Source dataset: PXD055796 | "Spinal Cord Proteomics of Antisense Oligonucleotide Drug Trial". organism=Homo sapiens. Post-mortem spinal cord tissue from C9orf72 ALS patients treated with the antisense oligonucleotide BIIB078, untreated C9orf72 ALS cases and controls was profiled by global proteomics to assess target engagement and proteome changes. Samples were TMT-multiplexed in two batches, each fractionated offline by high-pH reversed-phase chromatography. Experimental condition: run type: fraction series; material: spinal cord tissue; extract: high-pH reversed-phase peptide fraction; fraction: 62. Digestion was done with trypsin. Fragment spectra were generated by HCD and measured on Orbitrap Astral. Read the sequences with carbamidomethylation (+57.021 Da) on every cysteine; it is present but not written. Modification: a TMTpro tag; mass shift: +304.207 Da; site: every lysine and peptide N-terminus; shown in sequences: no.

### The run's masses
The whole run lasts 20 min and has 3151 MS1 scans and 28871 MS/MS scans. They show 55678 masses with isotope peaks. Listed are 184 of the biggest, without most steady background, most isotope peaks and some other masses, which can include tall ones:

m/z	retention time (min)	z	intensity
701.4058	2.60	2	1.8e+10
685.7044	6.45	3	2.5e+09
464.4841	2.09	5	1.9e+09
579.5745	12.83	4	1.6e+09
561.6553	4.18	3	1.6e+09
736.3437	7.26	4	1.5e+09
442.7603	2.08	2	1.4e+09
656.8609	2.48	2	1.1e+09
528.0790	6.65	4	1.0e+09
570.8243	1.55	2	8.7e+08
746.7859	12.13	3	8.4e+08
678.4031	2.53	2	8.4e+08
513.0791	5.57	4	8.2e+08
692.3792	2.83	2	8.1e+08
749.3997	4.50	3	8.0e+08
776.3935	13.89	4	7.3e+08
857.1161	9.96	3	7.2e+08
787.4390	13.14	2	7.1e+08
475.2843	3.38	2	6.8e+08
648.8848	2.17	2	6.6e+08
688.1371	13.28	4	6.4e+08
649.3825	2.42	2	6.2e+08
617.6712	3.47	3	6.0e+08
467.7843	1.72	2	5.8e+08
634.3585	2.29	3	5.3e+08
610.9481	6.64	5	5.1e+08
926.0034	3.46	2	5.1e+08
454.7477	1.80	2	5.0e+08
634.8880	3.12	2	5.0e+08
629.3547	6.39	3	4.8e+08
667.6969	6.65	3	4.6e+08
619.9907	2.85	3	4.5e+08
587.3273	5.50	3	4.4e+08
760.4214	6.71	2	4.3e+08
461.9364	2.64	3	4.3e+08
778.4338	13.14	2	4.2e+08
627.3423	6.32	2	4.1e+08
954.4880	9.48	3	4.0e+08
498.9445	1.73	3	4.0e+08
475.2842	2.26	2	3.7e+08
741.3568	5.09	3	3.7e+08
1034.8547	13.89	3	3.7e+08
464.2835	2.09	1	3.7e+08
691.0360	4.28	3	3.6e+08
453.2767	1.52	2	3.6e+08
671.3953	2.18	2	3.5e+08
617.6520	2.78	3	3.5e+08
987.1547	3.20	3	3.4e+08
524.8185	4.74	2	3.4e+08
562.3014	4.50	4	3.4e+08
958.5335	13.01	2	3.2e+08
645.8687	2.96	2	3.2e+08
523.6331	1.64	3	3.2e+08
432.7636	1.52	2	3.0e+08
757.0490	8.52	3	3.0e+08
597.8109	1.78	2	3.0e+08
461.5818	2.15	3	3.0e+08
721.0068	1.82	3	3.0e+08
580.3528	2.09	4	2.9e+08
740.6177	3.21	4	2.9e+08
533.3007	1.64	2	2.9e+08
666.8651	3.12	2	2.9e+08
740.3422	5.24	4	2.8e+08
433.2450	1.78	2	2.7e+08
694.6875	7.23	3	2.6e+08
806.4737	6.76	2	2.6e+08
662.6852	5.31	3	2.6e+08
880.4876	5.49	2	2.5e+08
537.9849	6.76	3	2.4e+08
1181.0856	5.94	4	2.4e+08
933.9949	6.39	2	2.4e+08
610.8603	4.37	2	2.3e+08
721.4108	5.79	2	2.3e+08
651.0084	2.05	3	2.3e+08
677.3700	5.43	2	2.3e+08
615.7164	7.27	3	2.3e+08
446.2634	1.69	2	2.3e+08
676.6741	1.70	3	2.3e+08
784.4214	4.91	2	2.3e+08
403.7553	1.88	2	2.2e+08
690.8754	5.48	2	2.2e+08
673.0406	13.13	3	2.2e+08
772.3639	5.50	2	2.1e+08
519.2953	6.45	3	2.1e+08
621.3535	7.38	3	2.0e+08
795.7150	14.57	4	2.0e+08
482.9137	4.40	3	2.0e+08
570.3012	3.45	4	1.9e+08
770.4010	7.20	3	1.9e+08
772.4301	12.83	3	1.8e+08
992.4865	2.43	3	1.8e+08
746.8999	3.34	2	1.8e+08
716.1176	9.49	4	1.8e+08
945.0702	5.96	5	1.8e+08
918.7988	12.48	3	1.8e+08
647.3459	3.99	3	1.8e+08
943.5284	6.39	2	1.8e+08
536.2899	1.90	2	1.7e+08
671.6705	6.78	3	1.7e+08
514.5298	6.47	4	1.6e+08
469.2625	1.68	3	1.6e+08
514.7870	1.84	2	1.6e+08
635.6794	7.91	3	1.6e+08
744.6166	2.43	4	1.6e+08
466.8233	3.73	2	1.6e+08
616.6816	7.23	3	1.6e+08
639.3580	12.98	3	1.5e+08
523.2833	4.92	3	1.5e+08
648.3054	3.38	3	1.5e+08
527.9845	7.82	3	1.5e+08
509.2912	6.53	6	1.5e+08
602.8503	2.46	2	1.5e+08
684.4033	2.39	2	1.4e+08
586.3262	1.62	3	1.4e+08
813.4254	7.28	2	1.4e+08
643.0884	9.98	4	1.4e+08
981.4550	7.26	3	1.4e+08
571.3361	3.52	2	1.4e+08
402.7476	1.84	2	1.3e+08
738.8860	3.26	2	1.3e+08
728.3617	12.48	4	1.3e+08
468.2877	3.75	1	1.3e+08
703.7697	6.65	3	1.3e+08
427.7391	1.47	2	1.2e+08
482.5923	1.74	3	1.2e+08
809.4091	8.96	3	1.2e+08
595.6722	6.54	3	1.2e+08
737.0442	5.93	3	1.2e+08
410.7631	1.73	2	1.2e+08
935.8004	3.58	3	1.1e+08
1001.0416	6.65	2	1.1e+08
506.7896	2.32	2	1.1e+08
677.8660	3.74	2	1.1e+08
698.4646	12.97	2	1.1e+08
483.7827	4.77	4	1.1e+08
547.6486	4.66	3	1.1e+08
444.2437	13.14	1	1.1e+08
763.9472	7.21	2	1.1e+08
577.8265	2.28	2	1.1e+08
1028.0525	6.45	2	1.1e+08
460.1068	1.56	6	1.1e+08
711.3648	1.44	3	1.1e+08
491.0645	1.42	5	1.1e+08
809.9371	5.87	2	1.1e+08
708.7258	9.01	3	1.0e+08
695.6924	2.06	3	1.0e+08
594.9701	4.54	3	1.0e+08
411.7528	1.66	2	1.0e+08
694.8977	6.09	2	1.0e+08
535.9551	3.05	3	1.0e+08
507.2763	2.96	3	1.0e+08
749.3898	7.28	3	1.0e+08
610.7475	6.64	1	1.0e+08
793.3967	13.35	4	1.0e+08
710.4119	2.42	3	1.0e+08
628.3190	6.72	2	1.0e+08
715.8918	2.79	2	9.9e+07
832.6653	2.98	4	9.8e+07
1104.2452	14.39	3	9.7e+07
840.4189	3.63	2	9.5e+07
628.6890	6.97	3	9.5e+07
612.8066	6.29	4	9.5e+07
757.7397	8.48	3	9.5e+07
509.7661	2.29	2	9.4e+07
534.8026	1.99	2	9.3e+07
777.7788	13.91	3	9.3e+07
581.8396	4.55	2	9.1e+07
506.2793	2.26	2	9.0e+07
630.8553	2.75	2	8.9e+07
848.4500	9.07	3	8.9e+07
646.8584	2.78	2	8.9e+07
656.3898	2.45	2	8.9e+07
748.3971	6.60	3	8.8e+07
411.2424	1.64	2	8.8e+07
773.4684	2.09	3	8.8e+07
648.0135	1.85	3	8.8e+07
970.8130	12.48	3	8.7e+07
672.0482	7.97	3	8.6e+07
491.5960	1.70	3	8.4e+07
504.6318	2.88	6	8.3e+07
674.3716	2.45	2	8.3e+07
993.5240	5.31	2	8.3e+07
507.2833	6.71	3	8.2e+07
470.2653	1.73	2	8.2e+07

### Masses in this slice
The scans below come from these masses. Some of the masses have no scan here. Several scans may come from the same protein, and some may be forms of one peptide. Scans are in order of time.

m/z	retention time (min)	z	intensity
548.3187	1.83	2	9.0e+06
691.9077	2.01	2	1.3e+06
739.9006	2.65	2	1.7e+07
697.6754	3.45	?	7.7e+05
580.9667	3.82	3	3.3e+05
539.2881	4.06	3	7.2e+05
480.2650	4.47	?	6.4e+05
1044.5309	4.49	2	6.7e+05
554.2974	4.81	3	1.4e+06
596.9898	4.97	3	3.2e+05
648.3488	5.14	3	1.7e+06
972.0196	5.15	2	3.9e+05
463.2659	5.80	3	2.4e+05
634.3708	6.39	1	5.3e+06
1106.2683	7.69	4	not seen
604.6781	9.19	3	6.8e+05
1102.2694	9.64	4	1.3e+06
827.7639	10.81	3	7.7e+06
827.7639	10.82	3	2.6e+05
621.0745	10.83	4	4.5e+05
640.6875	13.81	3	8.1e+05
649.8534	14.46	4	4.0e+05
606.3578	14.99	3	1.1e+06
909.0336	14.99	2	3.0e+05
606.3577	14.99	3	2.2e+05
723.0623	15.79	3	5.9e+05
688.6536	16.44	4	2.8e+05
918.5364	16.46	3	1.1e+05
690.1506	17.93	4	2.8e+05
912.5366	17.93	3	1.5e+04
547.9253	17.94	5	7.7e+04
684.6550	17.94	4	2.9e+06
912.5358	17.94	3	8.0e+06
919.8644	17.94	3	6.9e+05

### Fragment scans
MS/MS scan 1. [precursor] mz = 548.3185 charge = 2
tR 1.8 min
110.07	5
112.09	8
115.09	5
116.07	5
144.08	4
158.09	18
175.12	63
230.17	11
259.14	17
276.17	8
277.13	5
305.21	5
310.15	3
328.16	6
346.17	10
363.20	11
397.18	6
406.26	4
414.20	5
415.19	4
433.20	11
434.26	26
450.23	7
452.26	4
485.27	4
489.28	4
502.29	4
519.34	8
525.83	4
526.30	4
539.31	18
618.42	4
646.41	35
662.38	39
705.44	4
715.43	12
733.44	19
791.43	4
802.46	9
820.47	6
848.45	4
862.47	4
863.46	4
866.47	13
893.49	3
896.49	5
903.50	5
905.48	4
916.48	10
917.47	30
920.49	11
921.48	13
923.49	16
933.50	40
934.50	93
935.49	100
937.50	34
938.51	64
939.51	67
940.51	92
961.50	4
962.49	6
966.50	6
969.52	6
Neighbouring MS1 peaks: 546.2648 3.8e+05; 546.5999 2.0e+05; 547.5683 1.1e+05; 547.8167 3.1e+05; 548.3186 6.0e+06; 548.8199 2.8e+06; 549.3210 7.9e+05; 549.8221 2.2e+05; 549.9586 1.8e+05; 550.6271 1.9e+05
Proposed sequence: EIVSSTR (prob. 95%)
Protein: Early endosome antigen 1 (EEA1, Q15075)
Ion assignments:
* 112.09 = R-NH3 immonium
* 158.09 = y1-NH3
* 175.12 = y1
* 259.14 = y2-NH3
* 276.17 = y2
* 305.21 = intact tag
* 346.17 = y3-NH3
* 363.20 = y3
* 406.26 = a1
* 433.20 = y4-NH3
* 434.26 = b1
* 450.23 = y4
* 519.34 = a2
* 539.31 = p-H2O 2+
* 618.42 = a3
* 646.41 = b3
* 662.38 = y6
* 705.44 = a4
* 715.43 = b4-H2O
* 733.44 = b4
* 802.46 = b5-H2O
* 820.47 = b5
* 903.50 = b6-H2O

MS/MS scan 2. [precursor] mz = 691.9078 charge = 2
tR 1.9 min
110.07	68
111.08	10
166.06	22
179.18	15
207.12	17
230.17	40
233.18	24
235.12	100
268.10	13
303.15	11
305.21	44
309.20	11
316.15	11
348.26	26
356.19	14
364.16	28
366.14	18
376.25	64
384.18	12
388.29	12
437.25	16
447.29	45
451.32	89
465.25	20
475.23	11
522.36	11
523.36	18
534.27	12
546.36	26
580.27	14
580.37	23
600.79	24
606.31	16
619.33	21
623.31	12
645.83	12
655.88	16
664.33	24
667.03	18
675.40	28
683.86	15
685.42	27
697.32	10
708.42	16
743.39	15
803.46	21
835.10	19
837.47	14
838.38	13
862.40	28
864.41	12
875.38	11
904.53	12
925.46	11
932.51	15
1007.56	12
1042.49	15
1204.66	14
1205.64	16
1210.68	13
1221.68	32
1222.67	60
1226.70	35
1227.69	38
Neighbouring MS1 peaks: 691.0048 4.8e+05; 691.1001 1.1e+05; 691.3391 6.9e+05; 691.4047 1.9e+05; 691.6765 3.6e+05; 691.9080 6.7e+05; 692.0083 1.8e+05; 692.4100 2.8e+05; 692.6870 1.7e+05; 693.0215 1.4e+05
Proposed sequence: AAVEQEK (prob. 99%)
Protein: Early endosome antigen 1 (EEA1, Q15075)
Ion assignments:
* 305.21 = intact tag
* 348.26 = a1
* 376.25 = b1
* 447.29 = b2
* 451.32 = y1
* 546.36 = b3
* 580.37 = y2
* 675.40 = b4
* 708.42 = y3
* 803.46 = b5
* 837.47 = y4
* 932.51 = b6
* 1007.56 = y6

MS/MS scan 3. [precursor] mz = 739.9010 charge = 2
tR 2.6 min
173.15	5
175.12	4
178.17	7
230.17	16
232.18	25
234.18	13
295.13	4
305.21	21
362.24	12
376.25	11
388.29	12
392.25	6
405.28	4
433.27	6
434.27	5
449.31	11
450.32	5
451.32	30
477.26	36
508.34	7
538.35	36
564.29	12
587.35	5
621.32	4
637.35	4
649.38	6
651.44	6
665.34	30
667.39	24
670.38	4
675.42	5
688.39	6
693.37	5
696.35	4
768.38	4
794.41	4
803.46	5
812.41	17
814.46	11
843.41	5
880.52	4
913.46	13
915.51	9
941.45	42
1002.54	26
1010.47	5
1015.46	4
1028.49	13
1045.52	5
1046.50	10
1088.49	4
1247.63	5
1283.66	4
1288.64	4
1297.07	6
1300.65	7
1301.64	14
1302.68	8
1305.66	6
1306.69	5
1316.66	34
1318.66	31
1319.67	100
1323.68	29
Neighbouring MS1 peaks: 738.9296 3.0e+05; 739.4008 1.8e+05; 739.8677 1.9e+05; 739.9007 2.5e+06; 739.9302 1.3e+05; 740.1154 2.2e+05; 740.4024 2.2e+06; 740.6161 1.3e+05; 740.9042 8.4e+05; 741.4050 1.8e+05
Proposed sequence: GDSTFESK (prob. 99%)
Protein: Fibrinogen alpha chain (FGA, P02671)
Ion assignments:
* 305.21 = intact tag
* 362.24 = b1
* 451.32 = y1
* 477.26 = b2
* 538.35 = y2
* 564.29 = b3
* 637.35 = a4
* 649.38 = y3-H2O
* 665.34 = b4
* 667.39 = y3
* 812.41 = b5
* 814.46 = y4
* 913.46 = a6
* 915.51 = y5
* 941.45 = b6
* 1002.54 = y6
* 1010.47 = b7-H2O
* 1028.49 = b7

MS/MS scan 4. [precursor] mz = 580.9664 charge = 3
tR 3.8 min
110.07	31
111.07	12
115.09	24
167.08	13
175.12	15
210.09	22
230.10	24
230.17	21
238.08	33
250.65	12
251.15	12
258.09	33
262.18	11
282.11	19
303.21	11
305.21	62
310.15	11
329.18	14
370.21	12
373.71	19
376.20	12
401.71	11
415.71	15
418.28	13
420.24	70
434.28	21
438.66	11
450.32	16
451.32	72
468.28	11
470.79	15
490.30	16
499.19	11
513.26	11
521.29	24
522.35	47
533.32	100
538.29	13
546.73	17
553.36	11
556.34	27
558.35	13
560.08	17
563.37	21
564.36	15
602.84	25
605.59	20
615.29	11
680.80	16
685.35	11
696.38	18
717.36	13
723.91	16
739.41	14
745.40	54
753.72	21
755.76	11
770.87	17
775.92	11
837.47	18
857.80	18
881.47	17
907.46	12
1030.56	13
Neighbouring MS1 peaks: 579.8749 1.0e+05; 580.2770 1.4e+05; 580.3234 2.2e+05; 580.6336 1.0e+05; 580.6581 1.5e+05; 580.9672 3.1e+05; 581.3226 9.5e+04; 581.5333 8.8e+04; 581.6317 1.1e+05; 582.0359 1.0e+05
Proposed sequence: DIPDCPCGAK (prob. 99%)
Protein: Programmed cell death protein 2 (PDCD2, Q16342)
Ion assignments:
* 305.21 = intact tag
* 370.21 = y4 2+
* 420.24 = b1
* 451.32 = y1
* 522.35 = y2
* 533.32 = b2
* 739.41 = y4
* 745.40 = b4

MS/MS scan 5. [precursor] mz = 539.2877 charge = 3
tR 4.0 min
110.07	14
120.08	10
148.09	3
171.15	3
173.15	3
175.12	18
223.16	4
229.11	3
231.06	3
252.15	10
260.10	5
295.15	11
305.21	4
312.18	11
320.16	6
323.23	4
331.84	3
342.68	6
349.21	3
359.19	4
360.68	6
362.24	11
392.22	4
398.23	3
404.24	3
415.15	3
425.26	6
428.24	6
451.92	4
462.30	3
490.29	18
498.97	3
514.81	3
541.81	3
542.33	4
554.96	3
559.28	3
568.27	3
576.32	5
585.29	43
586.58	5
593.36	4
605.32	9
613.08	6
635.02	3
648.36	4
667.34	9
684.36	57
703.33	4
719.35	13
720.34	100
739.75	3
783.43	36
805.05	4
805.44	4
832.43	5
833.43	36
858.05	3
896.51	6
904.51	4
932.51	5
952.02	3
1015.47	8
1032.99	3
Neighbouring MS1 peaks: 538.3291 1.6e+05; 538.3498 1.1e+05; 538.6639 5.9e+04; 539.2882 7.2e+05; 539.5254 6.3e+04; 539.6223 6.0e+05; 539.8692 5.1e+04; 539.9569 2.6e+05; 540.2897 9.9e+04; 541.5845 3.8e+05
Proposed sequence: GQDDLVVCLHR (prob. 99%)
Protein: Unconventional myosin-Ig (MYO1G, B0I1T2)
Ion assignments:
* 110.07 = H immonium
* 175.12 = y1
* 231.06 = int DD
* 260.10 = int VC
* 295.15 = y2-NH3
* 305.21 = intact tag
* 312.18 = y2
* 342.68 = y5 2+
* 362.24 = b1
* 392.22 = y6 2+
* 425.26 = y3
* 462.30 = a2
* 490.29 = b2
* 568.27 = y4-NH3
* 585.29 = y4
* 605.32 = b3
* 667.34 = y5-NH3
* 684.36 = y5
* 703.33 = b4-NH3
* 720.34 = b4
* 783.43 = y6
* 833.43 = b5
* 896.51 = y7
* 932.51 = b6

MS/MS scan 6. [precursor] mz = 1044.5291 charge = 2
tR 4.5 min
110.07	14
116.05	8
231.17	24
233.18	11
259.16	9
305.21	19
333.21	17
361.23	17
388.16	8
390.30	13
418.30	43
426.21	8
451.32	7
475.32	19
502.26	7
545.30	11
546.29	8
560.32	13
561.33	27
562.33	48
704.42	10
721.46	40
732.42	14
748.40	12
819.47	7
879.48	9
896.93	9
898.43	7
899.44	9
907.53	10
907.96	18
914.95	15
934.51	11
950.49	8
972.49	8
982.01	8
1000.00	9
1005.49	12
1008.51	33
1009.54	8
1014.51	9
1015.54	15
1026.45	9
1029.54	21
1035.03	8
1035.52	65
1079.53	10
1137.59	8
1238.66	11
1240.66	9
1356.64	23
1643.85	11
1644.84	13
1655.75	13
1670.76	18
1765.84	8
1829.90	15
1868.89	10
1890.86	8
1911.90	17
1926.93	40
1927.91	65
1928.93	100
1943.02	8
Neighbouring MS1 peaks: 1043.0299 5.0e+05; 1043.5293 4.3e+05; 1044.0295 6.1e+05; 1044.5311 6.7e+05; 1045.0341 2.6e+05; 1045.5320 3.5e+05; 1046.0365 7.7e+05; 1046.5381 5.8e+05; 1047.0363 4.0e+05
Proposed sequence: LSVEEFFMDLHNFR (prob. 60%)
Protein: Protein diaphanous homolog 1 (DIAPH1, O60610), if the peptide is right
Ion assignments:
* 110.07 = H immonium
* 305.21 = intact tag
* 390.30 = a1
* 418.30 = b1
* 1009.54 = b6
* 1035.52 = p-H2O 2+
* 1079.53 = y8
* 1670.76 = y13

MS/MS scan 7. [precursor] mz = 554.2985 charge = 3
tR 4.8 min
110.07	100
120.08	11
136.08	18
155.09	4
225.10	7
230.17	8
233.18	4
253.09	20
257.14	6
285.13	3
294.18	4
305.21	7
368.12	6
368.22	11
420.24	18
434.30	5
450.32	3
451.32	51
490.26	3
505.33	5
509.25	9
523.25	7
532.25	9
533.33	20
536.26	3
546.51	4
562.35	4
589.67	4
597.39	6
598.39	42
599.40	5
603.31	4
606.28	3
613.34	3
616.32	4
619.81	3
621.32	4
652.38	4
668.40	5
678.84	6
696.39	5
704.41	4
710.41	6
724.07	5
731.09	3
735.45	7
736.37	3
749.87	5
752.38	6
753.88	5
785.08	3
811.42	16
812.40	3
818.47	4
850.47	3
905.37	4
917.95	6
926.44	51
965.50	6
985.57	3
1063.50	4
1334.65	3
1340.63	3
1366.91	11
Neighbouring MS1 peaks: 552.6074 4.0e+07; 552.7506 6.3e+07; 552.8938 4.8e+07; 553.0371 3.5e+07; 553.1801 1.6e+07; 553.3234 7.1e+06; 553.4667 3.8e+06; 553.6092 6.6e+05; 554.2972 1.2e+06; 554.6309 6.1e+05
Proposed sequence: DLYDDHFK (prob. 99%)
Protein: E3 ubiquitin-protein ligase HECTD1 (HECTD1, Q9ULT8)
Ion assignments:
* 110.07 = H immonium
* 120.08 = F immonium
* 136.08 = Y immonium
* 225.10 = int DH-CO
* 253.09 = int DH
* 257.14 = int HF-CO
* 285.13 = int HF
* 305.21 = intact tag
* 368.12 = int DDH
* 368.22 = y3 2+
* 420.24 = b1
* 434.30 = y1-NH3
* 451.32 = y1
* 505.33 = a2
* 523.25 = b6-H2O 2+
* 532.25 = b6 2+
* 533.33 = b2
* 598.39 = y2
* 621.32 = y7 2+
* 668.40 = a3
* 696.39 = b3
* 735.45 = y3
* 811.42 = b4
* 850.47 = y4
* 926.44 = b5
* 965.50 = y5
* 1063.50 = b6

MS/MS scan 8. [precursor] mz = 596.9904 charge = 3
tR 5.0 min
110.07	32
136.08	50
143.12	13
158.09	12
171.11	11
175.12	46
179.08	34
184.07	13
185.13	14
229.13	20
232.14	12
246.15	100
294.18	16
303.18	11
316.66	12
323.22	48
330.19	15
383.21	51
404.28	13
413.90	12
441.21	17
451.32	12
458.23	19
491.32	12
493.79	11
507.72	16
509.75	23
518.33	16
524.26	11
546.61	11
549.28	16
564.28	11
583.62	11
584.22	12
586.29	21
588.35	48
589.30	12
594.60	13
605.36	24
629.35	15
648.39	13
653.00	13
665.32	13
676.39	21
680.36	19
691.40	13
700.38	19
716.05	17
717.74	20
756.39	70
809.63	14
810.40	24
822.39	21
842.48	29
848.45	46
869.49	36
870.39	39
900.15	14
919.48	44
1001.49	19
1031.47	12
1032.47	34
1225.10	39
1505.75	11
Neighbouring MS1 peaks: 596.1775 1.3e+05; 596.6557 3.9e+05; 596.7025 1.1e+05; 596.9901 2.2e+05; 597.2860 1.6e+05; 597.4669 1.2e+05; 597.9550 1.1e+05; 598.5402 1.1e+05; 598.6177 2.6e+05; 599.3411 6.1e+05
Proposed sequence: VNSAGDAIGLQPDAR picked at isotope +1 (prob. 99%)
Protein: Rap guanine nucleotide exchange factor 3 (RAPGEF3, O95398)
Ion assignments:
* 158.09 = y1-NH3
* 175.12 = y1
* 229.13 = y2-NH3
* 246.15 = y2
* 404.28 = b1
* 441.21 = y4-NH3
* 458.23 = y4
* 518.33 = b2
* 586.29 = y5
* 605.36 = b3
* 676.39 = b4
* 756.39 = y7
* 848.45 = b6
* 869.49 = y8
* 919.48 = b7

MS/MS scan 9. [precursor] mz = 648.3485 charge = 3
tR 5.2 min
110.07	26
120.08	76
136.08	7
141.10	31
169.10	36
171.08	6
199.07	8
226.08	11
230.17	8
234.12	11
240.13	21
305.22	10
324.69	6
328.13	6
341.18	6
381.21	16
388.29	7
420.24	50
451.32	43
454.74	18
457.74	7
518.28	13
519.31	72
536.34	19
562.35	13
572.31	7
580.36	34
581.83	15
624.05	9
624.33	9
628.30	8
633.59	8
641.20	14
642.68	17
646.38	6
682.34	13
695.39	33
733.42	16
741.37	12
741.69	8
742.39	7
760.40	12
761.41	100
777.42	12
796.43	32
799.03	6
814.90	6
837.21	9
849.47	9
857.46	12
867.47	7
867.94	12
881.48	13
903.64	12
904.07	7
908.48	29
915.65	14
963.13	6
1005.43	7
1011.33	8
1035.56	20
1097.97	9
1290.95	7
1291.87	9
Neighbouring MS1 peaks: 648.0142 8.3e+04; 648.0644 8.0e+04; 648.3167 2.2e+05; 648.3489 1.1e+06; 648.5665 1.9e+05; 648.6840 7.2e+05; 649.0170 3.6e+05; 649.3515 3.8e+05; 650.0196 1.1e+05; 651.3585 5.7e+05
Proposed sequence: DVQNFPAATDEK (prob. 99%)
Protein: Protein diaphanous homolog 1 (DIAPH1, O60610)
Ion assignments:
* 120.08 = F immonium
* 141.10 = int PA-CO
* 169.10 = int PA
* 240.13 = int PAA
* 305.22 = intact tag
* 341.18 = int PAAT
* 420.24 = b1
* 451.32 = y1
* 518.28 = y7 2+
* 519.31 = b2
* 562.35 = y2-H2O
* 580.36 = y2
* 695.39 = y3
* 761.41 = b4
* 796.43 = y4
* 867.47 = y5
* 908.48 = b5
* 1035.56 = y7

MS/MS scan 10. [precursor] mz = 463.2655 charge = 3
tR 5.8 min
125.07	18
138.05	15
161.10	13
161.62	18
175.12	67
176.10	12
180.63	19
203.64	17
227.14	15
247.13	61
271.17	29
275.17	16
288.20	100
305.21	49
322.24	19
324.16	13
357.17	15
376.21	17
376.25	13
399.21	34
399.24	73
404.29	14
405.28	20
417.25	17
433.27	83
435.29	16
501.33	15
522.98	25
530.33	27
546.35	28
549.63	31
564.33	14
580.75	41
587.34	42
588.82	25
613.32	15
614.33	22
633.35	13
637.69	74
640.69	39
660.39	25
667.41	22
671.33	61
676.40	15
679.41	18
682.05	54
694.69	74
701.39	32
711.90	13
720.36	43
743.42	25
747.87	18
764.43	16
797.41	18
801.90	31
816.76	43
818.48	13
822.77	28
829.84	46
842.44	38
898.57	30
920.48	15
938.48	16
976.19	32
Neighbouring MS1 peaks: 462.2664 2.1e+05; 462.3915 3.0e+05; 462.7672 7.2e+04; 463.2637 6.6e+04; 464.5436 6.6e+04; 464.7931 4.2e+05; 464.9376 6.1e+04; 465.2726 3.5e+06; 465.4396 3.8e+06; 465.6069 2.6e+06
Proposed sequence: QLNT[-18.0106]DLELR (prob. 55%); QLNTD[-18.0106]LELR (prob. 35%)
These differ only in where the modification sits.
Protein: Early endosome antigen 1 (EEA1, Q15075)
Ion assignments (top candidate):
* 175.12 = y1
* 271.17 = y2-NH3
* 288.20 = y2
* 305.21 = intact tag
* 405.28 = a1
* 433.27 = b1
* 530.33 = y4
* 546.35 = b2
* 660.39 = b3
* 743.42 = b4
* 842.44 = y7
* 938.48 = y8-NH3

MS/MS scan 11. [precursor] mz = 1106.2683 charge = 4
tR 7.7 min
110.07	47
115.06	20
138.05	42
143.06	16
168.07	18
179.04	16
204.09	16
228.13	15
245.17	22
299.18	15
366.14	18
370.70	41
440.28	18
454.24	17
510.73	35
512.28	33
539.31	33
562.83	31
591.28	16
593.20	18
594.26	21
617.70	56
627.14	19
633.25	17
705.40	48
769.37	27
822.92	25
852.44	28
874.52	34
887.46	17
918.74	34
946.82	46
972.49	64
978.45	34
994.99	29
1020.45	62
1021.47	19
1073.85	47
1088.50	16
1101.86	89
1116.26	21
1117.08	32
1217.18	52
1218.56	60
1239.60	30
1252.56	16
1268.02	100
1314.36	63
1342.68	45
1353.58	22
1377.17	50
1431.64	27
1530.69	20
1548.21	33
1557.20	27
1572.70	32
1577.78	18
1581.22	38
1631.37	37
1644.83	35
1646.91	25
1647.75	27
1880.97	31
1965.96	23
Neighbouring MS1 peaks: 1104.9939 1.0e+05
Proposed sequence: ALTDM[+15.9949]PQMRMELERPGGN[+0.9840]EITRGGSTSYGTGSETESPR picked at isotope +2 (prob. 40%); ALTDM[+15.9949]PQ[+0.9840]MRMELERPGGNEITRGGSTSYGTGSETESPR picked at isotope +2 (prob. 15%); ALTDM[+15.9949]PQMRMELERPGGNEITRGGSTSYGTGSETESPR picked at isotope +3 (prob. 5%)
Either deamidation, or the instrument picked a heavier isotope.
Protein: Fibrinogen alpha chain (FGA, P02671), if the peptide is right
Ion assignments (top candidate):
* 510.73 = y10 2+
* 705.40 = b4
* 852.44 = b5
* 1020.45 = y10
* 1239.60 = b19 2+
* 1252.56 = y12-H2O
* 1353.58 = y13-H2O
* 1572.70 = y16

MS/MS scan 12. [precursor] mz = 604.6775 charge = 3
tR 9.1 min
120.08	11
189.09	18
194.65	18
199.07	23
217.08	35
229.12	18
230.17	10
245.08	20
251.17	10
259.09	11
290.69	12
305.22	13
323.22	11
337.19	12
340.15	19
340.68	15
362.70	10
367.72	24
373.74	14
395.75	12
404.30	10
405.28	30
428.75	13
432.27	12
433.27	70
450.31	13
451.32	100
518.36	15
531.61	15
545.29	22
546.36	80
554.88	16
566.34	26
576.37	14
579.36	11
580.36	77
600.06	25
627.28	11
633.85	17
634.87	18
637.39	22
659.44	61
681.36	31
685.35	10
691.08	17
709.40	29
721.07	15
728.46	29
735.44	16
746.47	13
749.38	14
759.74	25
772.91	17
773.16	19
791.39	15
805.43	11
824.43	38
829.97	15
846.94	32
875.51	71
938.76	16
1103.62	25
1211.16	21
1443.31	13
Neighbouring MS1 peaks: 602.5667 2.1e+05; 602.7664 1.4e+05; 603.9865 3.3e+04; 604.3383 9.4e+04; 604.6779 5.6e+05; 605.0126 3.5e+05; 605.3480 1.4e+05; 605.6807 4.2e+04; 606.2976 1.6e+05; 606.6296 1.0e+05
Proposed sequence: QLLSELDEEK (prob. 99%)
Protein: SH3 domain-containing kinase-binding protein 1 (SH3KBP1, Q96B97)
Ion assignments:
* 189.09 = int SE-CO
* 199.07 = int SE-H2O
* 217.08 = int SE
* 229.12 = int LD
* 259.09 = int EE
* 290.69 = y2 2+
* 405.28 = a1
* 433.27 = b1
* 451.32 = y1
* 518.36 = a2
* 546.36 = b2
* 580.36 = y2
* 633.85 = y8 2+
* 659.44 = b3
* 709.40 = y3
* 728.46 = b4-H2O
* 746.47 = b4
* 824.43 = y4
* 875.51 = b5
* 1103.62 = b7

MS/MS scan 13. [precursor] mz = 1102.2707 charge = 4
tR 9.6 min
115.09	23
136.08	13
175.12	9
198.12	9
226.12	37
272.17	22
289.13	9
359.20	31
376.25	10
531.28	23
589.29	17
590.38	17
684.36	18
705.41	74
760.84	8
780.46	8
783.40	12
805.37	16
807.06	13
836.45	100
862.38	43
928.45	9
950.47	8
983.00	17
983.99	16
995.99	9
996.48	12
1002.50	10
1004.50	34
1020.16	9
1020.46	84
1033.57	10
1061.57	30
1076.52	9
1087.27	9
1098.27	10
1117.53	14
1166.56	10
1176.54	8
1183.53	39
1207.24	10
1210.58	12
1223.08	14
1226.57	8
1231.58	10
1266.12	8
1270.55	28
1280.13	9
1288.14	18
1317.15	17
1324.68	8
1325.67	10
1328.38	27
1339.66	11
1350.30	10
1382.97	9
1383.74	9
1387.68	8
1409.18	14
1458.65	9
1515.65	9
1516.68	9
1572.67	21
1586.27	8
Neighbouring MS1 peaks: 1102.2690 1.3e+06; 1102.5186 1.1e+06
Proposed sequence: ALTDMPQMRMELERPGGN[+0.9840]EITRGGSTSYGTGSETESPR picked at isotope +2 (prob. 75%); ALTDMPQ[+0.9840]MRMELERPGGNEITRGGSTSYGTGSETESPR picked at isotope +2 (prob. 10%)
Protein: Fibrinogen alpha chain (FGA, P02671)
Ion assignments (top candidate):
* 136.08 = Y immonium
* 175.12 = y1
* 198.12 = int PQ-CO
* 226.12 = int PQ
* 272.17 = y2
* 359.20 = y3
* 376.25 = b1
* 589.29 = y5
* 590.38 = b3
* 705.41 = b4
* 805.37 = y7
* 836.45 = b5
* 862.38 = y8
* 1020.46 = y10
* 1061.57 = b7
* 1183.53 = y11
* 1223.08 = b19-NH3 2+
* 1231.58 = b19 2+
* 1270.55 = y12
* 1288.14 = b20 2+
* 1458.65 = y14
* 1515.65 = y15
* 1572.67 = y16

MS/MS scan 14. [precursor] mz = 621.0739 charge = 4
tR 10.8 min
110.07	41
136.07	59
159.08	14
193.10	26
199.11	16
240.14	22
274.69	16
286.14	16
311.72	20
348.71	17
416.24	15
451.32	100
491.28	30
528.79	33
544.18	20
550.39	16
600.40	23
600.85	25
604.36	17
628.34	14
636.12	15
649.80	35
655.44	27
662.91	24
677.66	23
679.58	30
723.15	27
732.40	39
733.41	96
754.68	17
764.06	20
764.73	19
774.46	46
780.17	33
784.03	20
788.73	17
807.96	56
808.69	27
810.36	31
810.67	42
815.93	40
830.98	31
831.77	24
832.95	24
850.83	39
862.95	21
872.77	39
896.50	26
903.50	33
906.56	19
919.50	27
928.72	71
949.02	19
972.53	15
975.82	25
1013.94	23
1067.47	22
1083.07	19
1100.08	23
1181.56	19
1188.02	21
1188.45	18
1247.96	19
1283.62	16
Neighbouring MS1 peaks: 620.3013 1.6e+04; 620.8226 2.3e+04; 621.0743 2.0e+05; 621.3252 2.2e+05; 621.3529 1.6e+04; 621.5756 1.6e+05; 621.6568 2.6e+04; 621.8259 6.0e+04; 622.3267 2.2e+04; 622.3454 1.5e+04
Proposed sequence: ADIEVACYGYEGIDAVK (prob. 99%)
Protein: Eukaryotic translation initiation factor 2 subunit 1 (EIF2S1, P05198)
Ion assignments:
* 136.07 = Y immonium
* 286.14 = int GID
* 451.32 = y1
* 491.28 = b2
* 544.18 = int CYGY
* 550.39 = y2
* 604.36 = b3
* 628.34 = y9 2+
* 733.41 = b4
* 903.50 = b6
* 906.56 = y6
* 1283.62 = b9

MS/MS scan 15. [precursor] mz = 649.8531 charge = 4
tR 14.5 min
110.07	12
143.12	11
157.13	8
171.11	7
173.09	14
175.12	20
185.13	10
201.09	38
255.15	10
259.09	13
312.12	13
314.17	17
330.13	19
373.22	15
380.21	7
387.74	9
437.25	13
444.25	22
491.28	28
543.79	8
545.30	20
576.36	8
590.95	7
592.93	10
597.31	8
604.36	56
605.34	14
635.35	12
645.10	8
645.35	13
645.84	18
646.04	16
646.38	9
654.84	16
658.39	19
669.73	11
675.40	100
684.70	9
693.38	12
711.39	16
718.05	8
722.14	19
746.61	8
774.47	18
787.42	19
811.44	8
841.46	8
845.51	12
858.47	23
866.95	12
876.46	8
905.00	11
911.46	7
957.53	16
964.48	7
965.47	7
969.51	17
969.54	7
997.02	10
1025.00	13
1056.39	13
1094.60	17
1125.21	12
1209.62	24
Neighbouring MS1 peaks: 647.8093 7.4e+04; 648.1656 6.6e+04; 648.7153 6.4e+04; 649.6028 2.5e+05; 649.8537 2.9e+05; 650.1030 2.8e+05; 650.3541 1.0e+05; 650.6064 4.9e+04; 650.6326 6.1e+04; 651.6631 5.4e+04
Proposed sequence: EGLAVAEEALVDHVAELTATPR picked at isotope +1 (prob. 99%)
Protein: Unconventional myosin-Ig (MYO1G, B0I1T2)
Ion assignments:
* 110.07 = H immonium
* 143.12 = int GL-CO
* 157.13 = int LA-CO
* 171.11 = int GL
* 173.09 = int TA
* 175.12 = y1
* 185.13 = int LA
* 201.09 = int AE
* 255.15 = y2-NH3
* 259.09 = int EE
* 314.17 = int EAL
* 330.13 = int AEE
* 373.22 = y3
* 444.25 = y4
* 491.28 = b2
* 545.30 = y5
* 576.36 = a3
* 604.36 = b3
* 645.10 = p-H2O 4+
* 645.35 = p-NH3 4+
* 645.84 = y12-H2O 2+
* 654.84 = y12 2+
* 658.39 = y6
* 675.40 = b4
* 711.39 = y13 2+
* 774.47 = b5
* 787.42 = y7
* 811.44 = y15 2+
* 845.51 = b6
* 858.47 = y8
* 866.95 = y16-H2O 2+
* 905.00 = b15 2+
* 911.46 = y17 2+
* 957.53 = y9
* 969.51 = b16 2+
* 1094.60 = y10
* 1209.62 = y11

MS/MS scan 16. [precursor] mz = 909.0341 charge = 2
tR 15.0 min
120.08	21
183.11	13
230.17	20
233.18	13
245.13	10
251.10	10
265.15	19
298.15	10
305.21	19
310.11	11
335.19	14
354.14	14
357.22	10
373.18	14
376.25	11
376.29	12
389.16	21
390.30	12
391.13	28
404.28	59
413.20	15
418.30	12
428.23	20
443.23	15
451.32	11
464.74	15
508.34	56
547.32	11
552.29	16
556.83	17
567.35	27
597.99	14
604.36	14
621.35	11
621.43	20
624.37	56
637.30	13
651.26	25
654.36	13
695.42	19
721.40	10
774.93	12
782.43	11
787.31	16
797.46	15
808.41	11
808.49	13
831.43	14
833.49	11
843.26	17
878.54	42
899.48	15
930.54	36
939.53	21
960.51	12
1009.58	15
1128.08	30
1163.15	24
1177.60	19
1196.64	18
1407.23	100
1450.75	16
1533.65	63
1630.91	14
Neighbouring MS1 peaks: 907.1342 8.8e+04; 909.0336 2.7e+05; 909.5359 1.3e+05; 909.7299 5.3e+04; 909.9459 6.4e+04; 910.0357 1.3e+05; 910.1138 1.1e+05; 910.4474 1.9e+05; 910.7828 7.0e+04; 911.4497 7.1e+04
Proposed sequence: VYGALMWALGK (prob. 99%)
Protein: EH domain-containing protein 2 (EHD2, Q9NZN4)
Ion assignments:
* 305.21 = intact tag
* 376.29 = a1
* 389.16 = int MWA
* 404.28 = b1
* 428.23 = int WALG
* 451.32 = y1
* 508.34 = y2
* 567.35 = b2
* 621.43 = y3
* 624.37 = b3
* 808.49 = b5
* 878.54 = y5
* 939.53 = b6
* 1009.58 = y6
* 1196.64 = b8

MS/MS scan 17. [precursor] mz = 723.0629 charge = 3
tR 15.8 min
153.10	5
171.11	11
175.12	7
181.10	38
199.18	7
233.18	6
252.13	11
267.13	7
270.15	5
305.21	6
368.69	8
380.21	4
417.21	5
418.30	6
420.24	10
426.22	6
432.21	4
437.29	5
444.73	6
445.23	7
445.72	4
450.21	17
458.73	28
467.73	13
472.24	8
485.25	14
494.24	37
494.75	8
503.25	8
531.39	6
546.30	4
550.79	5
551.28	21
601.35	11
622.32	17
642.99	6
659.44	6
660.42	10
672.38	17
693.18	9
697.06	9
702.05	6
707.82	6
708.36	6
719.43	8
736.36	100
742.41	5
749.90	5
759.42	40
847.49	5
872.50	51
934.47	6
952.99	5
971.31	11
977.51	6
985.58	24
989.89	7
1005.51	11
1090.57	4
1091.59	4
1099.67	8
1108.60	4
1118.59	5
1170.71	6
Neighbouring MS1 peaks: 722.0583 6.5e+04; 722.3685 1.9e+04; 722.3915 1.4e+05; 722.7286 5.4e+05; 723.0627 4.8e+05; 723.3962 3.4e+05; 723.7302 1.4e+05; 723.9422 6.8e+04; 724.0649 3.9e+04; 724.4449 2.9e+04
Proposed sequence: DMANPTALLLSAVMM[+15.9949]LR (prob. 45%); DMANPTALLLSAVM[+15.9949]MLR (prob. 45%)
These differ only in where the modification sits.
Protein: Isocitrate dehydrogenase [NAD] subunit alpha, mitochondrial (IDH3A, P50213)
Ion assignments (top candidate):
* 175.12 = y1
* 252.13 = int PTA-H2O
* 270.15 = int PTA
* 305.21 = intact tag
* 420.24 = b1
* 551.28 = b2
* 601.35 = y5-CH4SO
* 622.32 = b3
* 736.36 = b4
* 759.42 = y7-CH4SO
* 872.50 = y8-CH4SO
* 934.47 = b6
* 977.51 = a7
* 1005.51 = b7
* 1118.59 = b8

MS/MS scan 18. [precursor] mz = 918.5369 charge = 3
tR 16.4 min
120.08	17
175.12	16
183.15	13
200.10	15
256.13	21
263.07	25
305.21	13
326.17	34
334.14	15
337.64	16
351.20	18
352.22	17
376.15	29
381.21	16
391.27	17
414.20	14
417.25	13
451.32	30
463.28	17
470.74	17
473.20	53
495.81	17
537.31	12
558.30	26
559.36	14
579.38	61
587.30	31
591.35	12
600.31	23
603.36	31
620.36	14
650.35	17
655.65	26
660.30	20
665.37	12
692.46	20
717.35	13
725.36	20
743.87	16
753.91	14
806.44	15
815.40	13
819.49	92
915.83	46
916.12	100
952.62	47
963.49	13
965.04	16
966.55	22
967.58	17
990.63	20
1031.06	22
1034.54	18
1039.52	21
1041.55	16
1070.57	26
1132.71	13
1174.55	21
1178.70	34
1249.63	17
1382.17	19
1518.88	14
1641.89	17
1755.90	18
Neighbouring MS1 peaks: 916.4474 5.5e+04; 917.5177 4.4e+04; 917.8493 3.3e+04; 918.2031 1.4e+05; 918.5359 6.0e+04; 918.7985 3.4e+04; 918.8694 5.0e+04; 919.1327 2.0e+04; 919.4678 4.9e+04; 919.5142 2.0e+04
Proposed sequence: NSTIVFPLPIDM[+15.9949]LQGIIGAK picked at isotope +2 (prob. 35%); NSTIVFPLP[+15.9949]IDMLQGIIGAK picked at isotope +2 (prob. 5%); NSTIVFP[+15.9949]LPIDMLQGIIGAK picked at isotope +2 (prob. 5%)
These differ only in where the modification sits.
Protein: Stomatin (STOM, P27105), if the peptide is right
Ion assignments (top candidate):
* 120.08 = F immonium
* 305.21 = intact tag
* 391.27 = a1
* 451.32 = y1
* 495.81 = y7 2+
* 579.38 = y3
* 692.46 = y4
* 819.49 = b5
* 966.55 = b6
* 990.63 = y7

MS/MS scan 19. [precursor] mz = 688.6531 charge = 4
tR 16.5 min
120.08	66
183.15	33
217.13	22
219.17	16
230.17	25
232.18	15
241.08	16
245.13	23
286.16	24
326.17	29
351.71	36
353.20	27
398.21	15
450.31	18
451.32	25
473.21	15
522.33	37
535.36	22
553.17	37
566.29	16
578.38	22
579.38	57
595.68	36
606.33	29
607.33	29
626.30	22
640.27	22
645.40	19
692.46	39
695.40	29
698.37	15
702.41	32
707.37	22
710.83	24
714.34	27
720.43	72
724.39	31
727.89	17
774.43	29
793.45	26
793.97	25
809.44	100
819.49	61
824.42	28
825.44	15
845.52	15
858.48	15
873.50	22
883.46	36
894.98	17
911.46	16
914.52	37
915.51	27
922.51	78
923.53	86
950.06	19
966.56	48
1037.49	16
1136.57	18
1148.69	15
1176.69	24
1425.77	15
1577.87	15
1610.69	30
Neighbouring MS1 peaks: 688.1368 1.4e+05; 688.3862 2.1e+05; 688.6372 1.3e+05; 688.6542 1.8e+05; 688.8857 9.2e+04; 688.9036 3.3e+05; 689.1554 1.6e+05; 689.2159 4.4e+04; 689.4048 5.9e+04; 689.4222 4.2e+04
Proposed sequence: NSTIVFPLPIDM[+15.9949]LQGIIGAK (prob. 90%)
Protein: Stomatin (STOM, P27105)
Ion assignments:
* 120.08 = F immonium
* 326.17 = int PID
* 451.32 = y1
* 473.21 = int PIDM[+15.9949]
* 579.38 = y3
* 607.33 = b3
* 692.46 = y4
* 702.41 = b4-H2O
* 720.43 = b4
* 819.49 = b5
* 966.56 = b6
* 1176.69 = b8

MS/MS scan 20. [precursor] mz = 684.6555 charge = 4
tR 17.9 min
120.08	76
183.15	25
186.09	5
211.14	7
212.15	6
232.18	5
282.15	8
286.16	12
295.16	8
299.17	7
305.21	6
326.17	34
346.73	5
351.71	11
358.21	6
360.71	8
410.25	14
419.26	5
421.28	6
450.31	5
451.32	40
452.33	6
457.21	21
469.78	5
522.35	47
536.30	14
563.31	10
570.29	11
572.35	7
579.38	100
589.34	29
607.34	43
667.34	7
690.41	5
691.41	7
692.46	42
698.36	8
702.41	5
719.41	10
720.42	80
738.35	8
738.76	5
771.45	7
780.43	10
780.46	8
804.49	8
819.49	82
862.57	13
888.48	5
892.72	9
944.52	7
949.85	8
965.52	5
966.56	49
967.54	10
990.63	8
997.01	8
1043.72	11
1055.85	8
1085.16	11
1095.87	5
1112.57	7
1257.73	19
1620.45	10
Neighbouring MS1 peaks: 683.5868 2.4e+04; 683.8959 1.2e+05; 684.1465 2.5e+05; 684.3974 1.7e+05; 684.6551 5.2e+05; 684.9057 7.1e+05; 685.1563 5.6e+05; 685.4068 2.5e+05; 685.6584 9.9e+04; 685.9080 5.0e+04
Relative to scan 19, this peptide measures about 15.99 Da lighter. Shared peaks include that scan's b3, b4, b5, b6, y1, y3 and y4.
Proposed sequence: NSTIVFPLPIDMLQGIIGAK (prob. 99%)
Protein: Stomatin (STOM, P27105)
Ion assignments:
* 120.08 = F immonium
* 183.15 = int PL-CO
* 186.09 = int QG
* 211.14 = int PL
* 299.17 = int LQG
* 305.21 = intact tag
* 326.17 = int PID
* 346.73 = y4 2+
* 358.21 = int FPL
* 419.26 = b1
* 421.28 = int PLPI
* 451.32 = y1
* 457.21 = int PIDM
* 522.35 = y2
* 536.30 = int PLPID
* 570.29 = int PIDML
* 579.38 = y3
* 607.34 = b3
* 667.34 = int PLPIDM
* 692.46 = y4
* 698.36 = int PIDMLQ
* 702.41 = b4-H2O
* 720.42 = b4
* 771.45 = y12-H2O 2+
* 780.46 = y12 2+
* 819.49 = b5
* 862.57 = y6
* 966.56 = b6
* 990.63 = y7

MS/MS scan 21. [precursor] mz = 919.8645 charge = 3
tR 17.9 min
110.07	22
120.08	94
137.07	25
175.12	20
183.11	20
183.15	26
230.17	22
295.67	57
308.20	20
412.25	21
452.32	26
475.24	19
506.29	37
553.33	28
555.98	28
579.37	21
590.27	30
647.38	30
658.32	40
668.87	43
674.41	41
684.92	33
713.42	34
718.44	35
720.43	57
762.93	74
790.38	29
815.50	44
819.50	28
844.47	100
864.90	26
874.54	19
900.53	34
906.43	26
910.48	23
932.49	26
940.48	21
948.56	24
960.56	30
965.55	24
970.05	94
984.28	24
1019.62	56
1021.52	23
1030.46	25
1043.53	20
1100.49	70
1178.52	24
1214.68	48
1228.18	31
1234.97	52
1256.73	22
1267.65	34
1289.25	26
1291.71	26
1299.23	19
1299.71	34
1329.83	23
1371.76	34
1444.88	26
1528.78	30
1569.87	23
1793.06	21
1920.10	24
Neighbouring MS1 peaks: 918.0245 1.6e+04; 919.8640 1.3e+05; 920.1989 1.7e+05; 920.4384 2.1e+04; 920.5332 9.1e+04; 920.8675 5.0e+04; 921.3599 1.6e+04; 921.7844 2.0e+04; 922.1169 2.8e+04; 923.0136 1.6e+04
Proposed sequence: no peptide assigned

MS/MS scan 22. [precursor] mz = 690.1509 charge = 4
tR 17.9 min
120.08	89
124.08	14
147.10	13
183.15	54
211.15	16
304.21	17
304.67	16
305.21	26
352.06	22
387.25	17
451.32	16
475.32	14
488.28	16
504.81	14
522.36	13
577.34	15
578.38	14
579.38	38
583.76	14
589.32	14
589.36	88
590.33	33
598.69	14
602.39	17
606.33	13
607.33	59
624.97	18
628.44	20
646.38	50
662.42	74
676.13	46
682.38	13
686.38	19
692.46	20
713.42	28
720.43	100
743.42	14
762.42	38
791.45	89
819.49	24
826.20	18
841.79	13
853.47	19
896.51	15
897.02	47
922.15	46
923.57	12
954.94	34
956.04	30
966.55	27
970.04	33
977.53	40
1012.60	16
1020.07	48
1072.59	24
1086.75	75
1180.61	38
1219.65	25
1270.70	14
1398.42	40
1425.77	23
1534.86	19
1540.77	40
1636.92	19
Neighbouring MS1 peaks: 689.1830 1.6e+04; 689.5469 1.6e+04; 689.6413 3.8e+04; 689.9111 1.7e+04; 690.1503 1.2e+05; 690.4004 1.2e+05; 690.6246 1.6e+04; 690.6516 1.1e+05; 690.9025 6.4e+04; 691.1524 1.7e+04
Relative to scan 20, this peptide measures about 21.98 Da heavier. Shared peaks include scan 20's b3, b4, b5, b6, y1, y2, y3 and y4. Shifted by that mass, divided by the ion's charge: that scan's y12 2+ to 791.45.
Proposed sequence: NSTIVFPLPIDMLQGIIGAK with a sodium ion in place of a proton (+21.982 Da); the site is not settled (prob. 90%)
Protein: Stomatin (STOM, P27105)
Ion assignments:
* 120.08 = F immonium
* 305.21 = intact tag
* 451.32 = y1
* 488.28 = b2-H2O
* 522.36 = y2
* 579.38 = y3
* 589.32 = b3-H2O
* 607.33 = b3
* 686.38 = y10 2+
* 692.46 = y4
* 720.43 = b4
* 791.45 = y12 2+
* 819.49 = b5
* 896.51 = y14 2+
* 966.55 = b6
* 970.04 = y15 2+

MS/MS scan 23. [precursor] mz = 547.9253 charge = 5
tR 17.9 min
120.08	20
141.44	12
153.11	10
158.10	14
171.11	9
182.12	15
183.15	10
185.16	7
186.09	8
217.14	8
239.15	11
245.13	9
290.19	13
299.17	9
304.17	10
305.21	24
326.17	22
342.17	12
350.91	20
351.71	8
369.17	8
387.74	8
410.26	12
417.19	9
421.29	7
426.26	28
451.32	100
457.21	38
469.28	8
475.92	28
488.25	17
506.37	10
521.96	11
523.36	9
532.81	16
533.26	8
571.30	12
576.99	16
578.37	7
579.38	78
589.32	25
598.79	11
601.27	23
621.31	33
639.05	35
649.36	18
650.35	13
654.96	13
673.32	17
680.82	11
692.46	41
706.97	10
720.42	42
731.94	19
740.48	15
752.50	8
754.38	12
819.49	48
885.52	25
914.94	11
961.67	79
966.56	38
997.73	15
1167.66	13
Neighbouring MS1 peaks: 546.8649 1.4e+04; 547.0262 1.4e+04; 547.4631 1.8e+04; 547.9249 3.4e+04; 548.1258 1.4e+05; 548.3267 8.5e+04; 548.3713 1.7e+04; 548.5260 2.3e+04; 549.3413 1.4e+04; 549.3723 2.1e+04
Same neutral mass as scan 20, at another charge and at about the same time. Shared peaks include that scan's b4, b5, b6, y1, y3 and y4.
Proposed sequence: NSTIVFPLPIDMLQGIIGAK (prob. 90%)
Protein: Stomatin (STOM, P27105)
Ion assignments:
* 120.08 = F immonium
* 290.19 = y3 2+
* 299.17 = int LQG
* 305.21 = intact tag
* 326.17 = int PID
* 451.32 = y1
* 457.21 = int PIDM
* 579.38 = y3
* 589.32 = b3-H2O
* 692.46 = y4
* 720.42 = b4
* 731.94 = y11 2+
* 819.49 = b5
* 885.52 = y14 2+
* 966.56 = b6

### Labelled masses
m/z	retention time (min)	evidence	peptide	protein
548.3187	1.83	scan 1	EIVSSTR	EEA1
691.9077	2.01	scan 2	AAVEQEK	EEA1
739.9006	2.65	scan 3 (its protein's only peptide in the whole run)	GDSTFESK	FGA (rests on one peptide)
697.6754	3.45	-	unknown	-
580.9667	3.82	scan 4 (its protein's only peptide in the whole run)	DIPDCPCGAK	PDCD2 (rests on one peptide)
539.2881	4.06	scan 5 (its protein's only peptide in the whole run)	GQDDLVVCLHR	MYO1G (rests on one peptide)
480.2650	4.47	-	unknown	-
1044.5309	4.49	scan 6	LSVEEFFMDLHNFR (uncertain)	DIAPH1, if the peptide is right
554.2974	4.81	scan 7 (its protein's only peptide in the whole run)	DLYDDHFK	HECTD1 (rests on one peptide)
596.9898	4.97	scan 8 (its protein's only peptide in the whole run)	VNSAGDAIGLQPDAR picked at isotope +1	RAPGEF3 (rests on one peptide)
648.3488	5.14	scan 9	DVQNFPAATDEK	DIAPH1
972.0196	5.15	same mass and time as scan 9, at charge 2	DVQNFPAATDEK	DIAPH1
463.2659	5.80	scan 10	QLNT[-18.0106]DLELR (site uncertain)	EEA1
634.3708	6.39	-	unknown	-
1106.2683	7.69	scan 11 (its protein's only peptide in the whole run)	ALTDM[+15.9949]PQMRMELERPGGN[+0.9840]EITRGGSTSYGTGSETESPR picked at isotope +2 (only a guess)	FGA, if the peptide is right (rests on one peptide)
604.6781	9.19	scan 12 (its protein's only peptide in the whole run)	QLLSELDEEK	SH3KBP1 (rests on one peptide)
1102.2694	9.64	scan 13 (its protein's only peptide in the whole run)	ALTDMPQMRMELERPGGN[+0.9840]EITRGGSTSYGTGSETESPR picked at isotope +2 (uncertain)	FGA (rests on one peptide)
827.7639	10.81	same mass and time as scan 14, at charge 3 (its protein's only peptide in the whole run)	ADIEVACYGYEGIDAVK	EIF2S1 (rests on one peptide)
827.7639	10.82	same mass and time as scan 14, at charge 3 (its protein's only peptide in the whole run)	ADIEVACYGYEGIDAVK	EIF2S1 (rests on one peptide)
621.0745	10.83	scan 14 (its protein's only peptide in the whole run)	ADIEVACYGYEGIDAVK	EIF2S1 (rests on one peptide)
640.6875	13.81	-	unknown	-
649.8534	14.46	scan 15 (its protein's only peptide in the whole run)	EGLAVAEEALVDHVAELTATPR picked at isotope +1	MYO1G (rests on one peptide)
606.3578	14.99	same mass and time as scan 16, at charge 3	VYGALMWALGK	EHD2
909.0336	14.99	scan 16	VYGALMWALGK	EHD2
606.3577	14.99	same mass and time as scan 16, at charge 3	VYGALMWALGK	EHD2
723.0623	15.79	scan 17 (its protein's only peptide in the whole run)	DMANPTALLLSAVMM[+15.9949]LR (site uncertain)	IDH3A (rests on one peptide)
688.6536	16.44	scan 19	NSTIVFPLPIDM[+15.9949]LQGIIGAK	STOM
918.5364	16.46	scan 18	NSTIVFPLPIDM[+15.9949]LQGIIGAK picked at isotope +2 (only a guess)	STOM, if the peptide is right
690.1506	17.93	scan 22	NSTIVFPLPIDMLQGIIGAK with a sodium ion in place of a proton (+21.982 Da) (unlocalised)	STOM
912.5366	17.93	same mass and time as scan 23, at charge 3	NSTIVFPLPIDMLQGIIGAK	STOM
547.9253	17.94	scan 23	NSTIVFPLPIDMLQGIIGAK	STOM
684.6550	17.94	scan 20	NSTIVFPLPIDMLQGIIGAK	STOM
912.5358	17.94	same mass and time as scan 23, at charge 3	NSTIVFPLPIDMLQGIIGAK	STOM
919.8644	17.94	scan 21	unknown	-

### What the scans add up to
- Scans 1, 2 and 10: 3 peptides of Early endosome antigen 1 (EEA1, Q15075). These scans cover residues 758-766, 779-785 and 1184-1190 of its 1411 residues.
- Scans 3 and 13: 2 peptides of Fibrinogen alpha chain (FGA, P02671). These scans cover residues 250-287 and 592-599 of its 866 residues. Scan 11 may belong here too.
- Scans 5 and 15: 2 peptides of Unconventional myosin-Ig (MYO1G, B0I1T2). These scans cover residues 298-319 and 935-945 of its 1018 residues.